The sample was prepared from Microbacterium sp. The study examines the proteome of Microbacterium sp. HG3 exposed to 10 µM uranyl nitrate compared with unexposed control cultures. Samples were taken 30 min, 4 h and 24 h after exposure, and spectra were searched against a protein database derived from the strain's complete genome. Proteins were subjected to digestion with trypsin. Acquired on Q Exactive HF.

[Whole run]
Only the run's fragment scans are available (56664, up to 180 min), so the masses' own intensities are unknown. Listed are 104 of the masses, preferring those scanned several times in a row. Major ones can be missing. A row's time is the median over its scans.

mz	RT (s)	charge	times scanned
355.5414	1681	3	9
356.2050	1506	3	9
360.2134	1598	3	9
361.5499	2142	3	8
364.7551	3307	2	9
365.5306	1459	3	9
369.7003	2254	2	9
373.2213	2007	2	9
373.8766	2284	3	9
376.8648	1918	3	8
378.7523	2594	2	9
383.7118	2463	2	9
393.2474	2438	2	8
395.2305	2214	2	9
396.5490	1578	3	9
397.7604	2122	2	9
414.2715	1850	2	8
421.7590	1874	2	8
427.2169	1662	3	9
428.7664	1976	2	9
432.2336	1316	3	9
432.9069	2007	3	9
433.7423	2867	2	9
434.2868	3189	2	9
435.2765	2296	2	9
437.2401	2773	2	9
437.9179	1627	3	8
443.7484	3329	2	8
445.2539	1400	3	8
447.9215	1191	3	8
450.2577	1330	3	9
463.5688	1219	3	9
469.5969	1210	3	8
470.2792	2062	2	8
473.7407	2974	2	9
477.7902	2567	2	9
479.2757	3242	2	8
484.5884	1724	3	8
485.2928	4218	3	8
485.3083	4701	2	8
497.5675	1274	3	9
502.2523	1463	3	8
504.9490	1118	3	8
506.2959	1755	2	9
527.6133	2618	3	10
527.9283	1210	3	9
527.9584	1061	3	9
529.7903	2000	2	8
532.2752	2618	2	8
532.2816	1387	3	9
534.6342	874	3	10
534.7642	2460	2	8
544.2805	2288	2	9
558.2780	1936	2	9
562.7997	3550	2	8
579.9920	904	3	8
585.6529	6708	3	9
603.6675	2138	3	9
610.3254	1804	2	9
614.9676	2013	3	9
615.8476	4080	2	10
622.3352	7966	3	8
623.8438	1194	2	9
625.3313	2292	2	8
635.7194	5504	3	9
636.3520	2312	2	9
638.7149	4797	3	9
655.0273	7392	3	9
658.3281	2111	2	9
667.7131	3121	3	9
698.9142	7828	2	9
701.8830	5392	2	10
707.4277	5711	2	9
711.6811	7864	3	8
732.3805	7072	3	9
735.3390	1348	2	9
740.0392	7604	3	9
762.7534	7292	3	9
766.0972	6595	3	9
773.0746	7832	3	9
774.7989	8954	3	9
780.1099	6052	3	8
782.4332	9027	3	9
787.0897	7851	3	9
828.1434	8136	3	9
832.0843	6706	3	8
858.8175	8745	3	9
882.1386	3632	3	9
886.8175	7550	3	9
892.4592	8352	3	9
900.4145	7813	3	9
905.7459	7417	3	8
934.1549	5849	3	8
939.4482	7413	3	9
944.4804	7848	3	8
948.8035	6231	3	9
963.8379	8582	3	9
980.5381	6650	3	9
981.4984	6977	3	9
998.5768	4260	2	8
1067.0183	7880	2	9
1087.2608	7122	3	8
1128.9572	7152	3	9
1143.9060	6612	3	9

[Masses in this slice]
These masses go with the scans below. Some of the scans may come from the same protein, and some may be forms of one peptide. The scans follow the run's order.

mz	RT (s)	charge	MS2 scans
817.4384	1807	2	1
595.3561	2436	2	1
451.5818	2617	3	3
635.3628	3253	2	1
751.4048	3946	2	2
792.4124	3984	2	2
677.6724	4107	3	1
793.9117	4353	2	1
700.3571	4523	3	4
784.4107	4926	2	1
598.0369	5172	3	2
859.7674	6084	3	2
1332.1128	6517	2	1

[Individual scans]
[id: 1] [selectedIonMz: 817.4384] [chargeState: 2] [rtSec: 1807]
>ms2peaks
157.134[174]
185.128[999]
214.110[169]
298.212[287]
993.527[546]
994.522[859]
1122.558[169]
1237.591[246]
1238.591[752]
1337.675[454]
Putative IDs:
1) IAIVDEPQQSQHLR (90%)
Source protein: AAA family ATPase (PWF71_12555, A0AAJ5VEP0, Microbacterium maritypicum)
Labelled peaks: b2 = 185.128, b9 = 994.522, y8 = 993.527, b3 = 298.212, y10 = 1237.591, a2 = 157.134, y9 = 1122.558

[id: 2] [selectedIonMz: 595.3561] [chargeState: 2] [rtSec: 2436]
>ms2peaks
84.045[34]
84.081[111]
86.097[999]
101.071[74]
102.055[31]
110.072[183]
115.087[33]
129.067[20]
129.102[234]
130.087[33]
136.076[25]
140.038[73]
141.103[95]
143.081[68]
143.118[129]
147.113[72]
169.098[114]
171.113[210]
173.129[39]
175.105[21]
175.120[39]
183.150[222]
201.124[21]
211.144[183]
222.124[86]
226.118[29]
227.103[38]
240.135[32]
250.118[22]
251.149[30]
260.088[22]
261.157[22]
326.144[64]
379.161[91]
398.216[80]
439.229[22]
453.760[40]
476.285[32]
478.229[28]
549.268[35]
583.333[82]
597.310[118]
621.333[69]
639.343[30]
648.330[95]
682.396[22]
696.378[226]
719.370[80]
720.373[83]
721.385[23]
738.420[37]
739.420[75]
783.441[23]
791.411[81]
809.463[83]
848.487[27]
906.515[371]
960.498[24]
Putative IDs:
1) GLLPLVAQHGGK (99%)
Source protein: AAA family ATPase (PWF71_12555, A0AAJ5VEP0, Microbacterium maritypicum)
Labelled peaks: Imm-L/I = 86.097, y9 = 906.515, y1-H2O = 129.102, y7 = 696.378, LP-CO internal = 183.150, b2 = 171.113, Imm-H = 110.072, LP internal = 211.144, a2 = 143.118, y6 = 597.310, Imm-K-NH3 = 84.081, y8 = 809.463, y4 = 398.216, Imm-Q = 101.071, y1 = 147.113, y9++ = 453.760, Imm-Q-NH3 = 84.045, y1-NH3 = 130.087, y3 = 261.157

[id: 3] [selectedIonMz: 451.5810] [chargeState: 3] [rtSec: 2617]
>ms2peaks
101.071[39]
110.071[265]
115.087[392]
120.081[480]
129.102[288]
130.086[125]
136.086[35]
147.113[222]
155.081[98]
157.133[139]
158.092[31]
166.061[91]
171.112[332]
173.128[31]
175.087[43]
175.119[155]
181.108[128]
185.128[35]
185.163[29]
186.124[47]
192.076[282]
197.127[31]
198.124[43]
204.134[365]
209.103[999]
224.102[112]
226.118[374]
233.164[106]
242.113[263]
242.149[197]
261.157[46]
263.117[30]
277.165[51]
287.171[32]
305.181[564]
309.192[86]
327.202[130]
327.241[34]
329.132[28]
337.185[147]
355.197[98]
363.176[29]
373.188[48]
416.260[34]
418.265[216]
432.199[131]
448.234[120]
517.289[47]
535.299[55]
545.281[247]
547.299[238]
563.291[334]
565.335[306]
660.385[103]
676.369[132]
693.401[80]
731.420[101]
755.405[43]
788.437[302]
Putative IDs:
1) AHPGSLPQFITGK (99%)
Source protein: AAA family ATPase (PWF71_12555, A0AAJ5VEP0, Microbacterium maritypicum)
Labelled peaks: b2 = 209.103, y3 = 305.181, Imm-F = 120.081, PQ internal = 226.118, y2 = 204.134, b6 = 563.291, y5 = 565.335, y1-H2O = 129.102, Imm-H = 110.071, PGS internal = 242.113, b6-H2O = 545.281, y1 = 147.113, y4 = 418.265, y6-NH3 = 676.369, b5-H2O = 432.199, a2 = 181.108, y1-NH3 = 130.086, PGS-H2O internal = 224.102, FI-CO internal = 233.164, PG internal = 155.081, PGSL internal = 355.197, y6 = 693.401, a6 = 535.299, PQF internal = 373.188, y2-H2O = 186.124, FI internal = 261.157, PQ-CO internal = 198.124, Imm-Q = 101.071, y3-H2O = 287.171, b4 = 363.176
Probable co-eluting peptide: IGAIVLC[+57.0215]R/2 at m/z 451.27, with b2 = 171.112, y1 = 175.119, b3 = 242.149, y3 = 448.234, y4 = 547.299, y5 = 660.385, y6 = 731.420

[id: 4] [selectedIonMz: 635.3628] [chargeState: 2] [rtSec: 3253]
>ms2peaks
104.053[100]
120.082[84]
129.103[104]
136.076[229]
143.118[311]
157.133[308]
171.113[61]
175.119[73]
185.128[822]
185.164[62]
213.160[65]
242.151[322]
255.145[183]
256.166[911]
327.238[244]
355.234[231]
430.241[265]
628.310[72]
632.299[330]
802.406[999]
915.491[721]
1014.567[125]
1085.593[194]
Putative IDs:
1) IAAVLGISDSAPR (99%)
Source protein: AAA family ATPase (PWF71_12555, A0AAJ5VEP0, Microbacterium maritypicum)
Labelled peaks: y8 = 802.406, b3 = 256.166, b2 = 185.128, y9 = 915.491, y6 = 632.299, AAV internal = 242.151, AV-CO internal = 143.118, a2 = 157.133, y4 = 430.241, a4 = 327.238, b4 = 355.234, y11 = 1085.593, y2-NH3 = 255.145, y10 = 1014.567, y1 = 175.119, VL internal = 213.160, VL-CO internal = 185.164, AV internal = 171.113

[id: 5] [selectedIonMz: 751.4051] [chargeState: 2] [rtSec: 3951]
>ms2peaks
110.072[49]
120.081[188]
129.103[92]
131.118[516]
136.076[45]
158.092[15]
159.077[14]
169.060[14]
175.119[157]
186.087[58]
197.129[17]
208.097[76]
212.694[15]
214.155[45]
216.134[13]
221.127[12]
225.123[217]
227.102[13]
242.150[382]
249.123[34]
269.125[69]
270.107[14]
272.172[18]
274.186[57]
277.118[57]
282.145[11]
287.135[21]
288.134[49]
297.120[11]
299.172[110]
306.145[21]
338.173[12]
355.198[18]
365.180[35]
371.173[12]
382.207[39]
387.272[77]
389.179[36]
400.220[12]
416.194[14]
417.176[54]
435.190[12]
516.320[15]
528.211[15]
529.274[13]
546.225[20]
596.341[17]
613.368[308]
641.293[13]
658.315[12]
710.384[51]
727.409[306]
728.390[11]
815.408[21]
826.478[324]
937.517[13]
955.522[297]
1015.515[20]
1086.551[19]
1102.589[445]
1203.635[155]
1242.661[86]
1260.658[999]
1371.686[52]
Putative IDs:
1) LQGTFEVNPELVR (99%)
Source protein: AAA family ATPase (PWF71_12555, A0AAJ5VEP0, Microbacterium maritypicum)
Labelled peaks: y11 = 1260.658, y9 = 1102.589, b2 = 242.150, y7 = 826.478, y5 = 613.368, y6 = 727.409, y8 = 955.522, b2-NH3 = 225.123, Imm-F = 120.081, y1 = 175.119, y10 = 1203.635, b3 = 299.172, y3 = 387.272, QGT-H2O internal = 269.125, QG internal = 186.087, FE internal = 277.118, y2 = 274.186, y12-NH3 = 1371.686, y6-NH3 = 710.384, GTF-H2O internal = 288.134, a2 = 214.155, b4-H2O = 382.207, TF internal = 249.123, GTF internal = 306.145, QGT internal = 287.135, y5-NH3 = 596.341, y1-NH3 = 158.092, GT internal = 159.077, y8-H2O = 937.517, PE internal = 227.102, b5-H2O = 529.274, b4 = 400.220, b6-H2O = 658.315, GTFE internal = 435.190, TF-CO internal = 221.127, b3-NH3 = 282.145

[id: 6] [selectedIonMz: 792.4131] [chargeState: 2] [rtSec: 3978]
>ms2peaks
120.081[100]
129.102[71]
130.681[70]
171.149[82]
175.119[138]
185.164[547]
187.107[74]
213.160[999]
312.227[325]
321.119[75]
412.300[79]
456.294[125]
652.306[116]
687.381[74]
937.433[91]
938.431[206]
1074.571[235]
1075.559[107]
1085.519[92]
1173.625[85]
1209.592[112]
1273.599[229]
Putative IDs:
1) LVVSTFADVSGVM[+15.9949]SR (90%)
Source protein: AAA family ATPase (PWF71_12555, A0AAJ5VEP0, Microbacterium maritypicum)
Labelled peaks: b2 = 213.160, a2 = 185.164, b3 = 312.227, y1 = 175.119, y6 = 652.306, Imm-F = 120.081, y9 = 937.433, VS internal = 187.107

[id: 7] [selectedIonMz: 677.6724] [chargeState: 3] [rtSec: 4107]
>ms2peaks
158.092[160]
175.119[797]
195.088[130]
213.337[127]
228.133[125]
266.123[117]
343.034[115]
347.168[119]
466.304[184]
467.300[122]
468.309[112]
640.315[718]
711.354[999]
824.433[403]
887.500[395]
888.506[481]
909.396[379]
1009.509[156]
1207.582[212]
Putative IDs:
1) DGGSLDHQVLNALAGHVGDR (90%)
Source protein: AAA family ATPase (PWF71_12555, A0AAJ5VEP0, Microbacterium maritypicum)
Labelled peaks: y7 = 711.354, y1 = 175.119, y6 = 640.315, y8 = 824.433, b9 = 909.396, b12 = 1207.582, y1-NH3 = 158.092, y10 = 1009.509, GH internal = 195.088, QV internal = 228.133, y3 = 347.168, HQ internal = 266.123

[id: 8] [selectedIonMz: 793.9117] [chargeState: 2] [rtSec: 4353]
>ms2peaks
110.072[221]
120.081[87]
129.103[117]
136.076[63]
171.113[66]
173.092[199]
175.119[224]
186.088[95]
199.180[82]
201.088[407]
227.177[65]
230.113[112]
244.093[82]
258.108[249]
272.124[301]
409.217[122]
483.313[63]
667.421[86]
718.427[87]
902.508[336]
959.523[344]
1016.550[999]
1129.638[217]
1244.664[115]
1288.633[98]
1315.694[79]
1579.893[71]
Putative IDs:
1) AEAADLGGPSPLVSFR (99%)
Source protein: AAA family ATPase (PWF71_12555, A0AAJ5VEP0, Microbacterium maritypicum)
Labelled peaks: y10 = 1016.550, b2 = 201.088, y9 = 959.523, y8 = 902.508, b3 = 272.124, AAD internal = 258.108, y1 = 175.119, y11 = 1129.638, a2 = 173.092, y3 = 409.217, y12 = 1244.664, y6 = 718.427, Imm-F = 120.081, y13 = 1315.694, LG internal = 171.113

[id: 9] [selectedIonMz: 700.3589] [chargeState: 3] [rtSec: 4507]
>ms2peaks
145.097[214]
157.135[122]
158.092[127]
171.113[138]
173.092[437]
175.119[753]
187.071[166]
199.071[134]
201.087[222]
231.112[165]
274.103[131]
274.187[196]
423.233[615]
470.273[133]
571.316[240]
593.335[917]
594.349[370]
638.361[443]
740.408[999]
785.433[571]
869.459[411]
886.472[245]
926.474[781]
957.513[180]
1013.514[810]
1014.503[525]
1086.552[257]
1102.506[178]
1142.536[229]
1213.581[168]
Putative IDs:
1) VVRDPAFTAESGEFGIFTR (99%)
Labelled peaks: y6 = 740.408, y5 = 593.335, y9 = 1013.514, y8 = 926.474, y1 = 175.119, y3 = 423.233, b7 = 785.433, b6 = 638.361, TA internal = 173.092, y7 = 869.459, b10 = 1086.552, b8 = 886.472, y10 = 1142.536, AE internal = 201.087, TA-CO internal = 145.097, b9 = 957.513, y11 = 1213.581, GE internal = 187.071, GI internal = 171.113, b4 = 470.273, ESG internal = 274.103, y1-NH3 = 158.092

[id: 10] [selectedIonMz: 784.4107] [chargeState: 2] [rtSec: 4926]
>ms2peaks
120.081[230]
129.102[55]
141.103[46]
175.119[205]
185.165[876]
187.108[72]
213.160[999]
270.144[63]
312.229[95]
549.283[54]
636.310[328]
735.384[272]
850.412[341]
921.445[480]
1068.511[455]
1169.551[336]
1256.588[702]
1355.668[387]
Compared with scan 6, the neutral mass is about 16.00 Da lighter. The peaks in common include that scan's b2, b3 and y1. Moved by the same mass: scan 6's y6 to 636.310, y9 to 921.445.
Putative IDs:
1) LVVSTFADVSGVMSR (99%)
Source protein: AAA family ATPase (PWF71_12555, A0AAJ5VEP0, Microbacterium maritypicum)
Labelled peaks: b2 = 213.160, a2 = 185.165, y12 = 1256.588, y9 = 921.445, y10 = 1068.511, y13 = 1355.668, y8 = 850.412, y11 = 1169.551, y6 = 636.310, y7 = 735.384, Imm-F = 120.081, y1 = 175.119, b3 = 312.229, VS internal = 187.108, y5 = 549.283

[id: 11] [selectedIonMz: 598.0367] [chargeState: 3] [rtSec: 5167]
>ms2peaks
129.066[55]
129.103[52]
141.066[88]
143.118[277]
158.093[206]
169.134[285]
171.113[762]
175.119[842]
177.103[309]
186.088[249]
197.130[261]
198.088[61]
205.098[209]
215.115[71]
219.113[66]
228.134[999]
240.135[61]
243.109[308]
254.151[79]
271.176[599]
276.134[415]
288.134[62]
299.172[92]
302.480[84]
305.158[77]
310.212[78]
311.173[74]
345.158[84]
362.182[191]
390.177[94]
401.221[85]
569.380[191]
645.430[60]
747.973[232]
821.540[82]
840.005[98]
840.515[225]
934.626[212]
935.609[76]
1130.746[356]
Putative IDs:
1) IGGAGFAAPVLLRPLAIR (90%)
Source protein: AAA family ATPase (PWF71_12555, A0AAJ5VEP0, Microbacterium maritypicum)
Labelled peaks: b3 = 228.134, y1 = 175.119, b2 = 171.113, y2-NH3 = 271.176, AGF internal = 276.134, y10-NH3 = 1130.746, GF-CO internal = 177.103, GGAG internal = 243.109, PV-CO internal = 169.134, a2 = 143.118, PV internal = 197.130, GGA internal = 186.088, y8-NH3 = 934.626, GF internal = 205.098, y1-NH3 = 158.093, y5 = 569.380, y17++ = 840.005, b4 = 299.172, y7-NH3 = 821.540, PVL internal = 310.212, FA internal = 219.113, AAP internal = 240.135, y12++ = 645.430, GA internal = 129.066

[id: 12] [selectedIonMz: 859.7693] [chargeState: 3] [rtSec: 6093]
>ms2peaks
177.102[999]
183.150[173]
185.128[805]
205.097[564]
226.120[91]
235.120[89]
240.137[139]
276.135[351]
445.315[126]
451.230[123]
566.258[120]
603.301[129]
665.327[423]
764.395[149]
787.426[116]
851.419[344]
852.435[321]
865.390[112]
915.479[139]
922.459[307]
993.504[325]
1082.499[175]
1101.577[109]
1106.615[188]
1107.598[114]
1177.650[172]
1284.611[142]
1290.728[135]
Putative IDs:
1) LVDEAHAAM[+15.9949]AGPLLAWQLANQWR (90%)
Source protein: AAA family ATPase (PWF71_12555, A0AAJ5VEP0, Microbacterium maritypicum)
Labelled peaks: b6 = 665.327, b11 = 1082.499, y7 = 915.479, y4 = 603.301, y6 = 787.426, y8 = 1101.577

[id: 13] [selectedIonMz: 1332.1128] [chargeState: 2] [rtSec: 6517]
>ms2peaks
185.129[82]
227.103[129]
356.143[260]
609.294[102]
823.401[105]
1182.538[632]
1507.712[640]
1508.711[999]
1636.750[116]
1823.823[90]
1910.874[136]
Putative IDs:
1) IAVDPEESWEPEVPFDDVSAFER (90%)
Source protein: AAA family ATPase (PWF71_12555, A0AAJ5VEP0, Microbacterium maritypicum)
Labelled peaks: y13 iso1 = 1508.711, y13 = 1507.712, y10 = 1182.538, PEE internal = 356.143, PE internal = 227.103, y14 = 1636.750, y7 = 823.401, y5 = 609.294, b2 = 185.129

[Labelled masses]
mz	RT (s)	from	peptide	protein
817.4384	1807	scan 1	IAIVDEPQQSQHLR	AAA family ATPase (A0AAJ5VEP0)
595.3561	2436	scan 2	GLLPLVAQHGGK	AAA family ATPase (A0AAJ5VEP0)
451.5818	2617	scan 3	AHPGSLPQFITGK	AAA family ATPase (A0AAJ5VEP0)
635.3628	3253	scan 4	IAAVLGISDSAPR	AAA family ATPase (A0AAJ5VEP0)
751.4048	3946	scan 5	LQGTFEVNPELVR	AAA family ATPase (A0AAJ5VEP0)
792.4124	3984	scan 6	LVVSTFADVSGVM[+15.9949]SR	AAA family ATPase (A0AAJ5VEP0)
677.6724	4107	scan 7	DGGSLDHQVLNALAGHVGDR	AAA family ATPase (A0AAJ5VEP0)
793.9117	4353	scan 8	AEAADLGGPSPLVSFR	AAA family ATPase (A0AAJ5VEP0)
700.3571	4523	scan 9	VVRDPAFTAESGEFGIFTR	-
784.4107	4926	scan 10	LVVSTFADVSGVMSR	AAA family ATPase (A0AAJ5VEP0)
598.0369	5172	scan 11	IGGAGFAAPVLLRPLAIR	AAA family ATPase (A0AAJ5VEP0)
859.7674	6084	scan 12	LVDEAHAAM[+15.9949]AGPLLAWQLANQWR	AAA family ATPase (A0AAJ5VEP0)
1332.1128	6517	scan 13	IAVDPEESWEPEVPFDDVSAFER	AAA family ATPase (A0AAJ5VEP0)

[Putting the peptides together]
- Scans 1, 2, 3, 4, 5, 6, 7, 8, 10, 11, 12 and 13: 11 peptides of AAA family ATPase (PWF71_12555, A0AAJ5VEP0, Microbacterium maritypicum). These scans cover residues 28-43, 55-67, 118-135, 145-157, 207-241, 730-766, 852-874, 1131-1142 and 1194-1206 of its 1222 residues.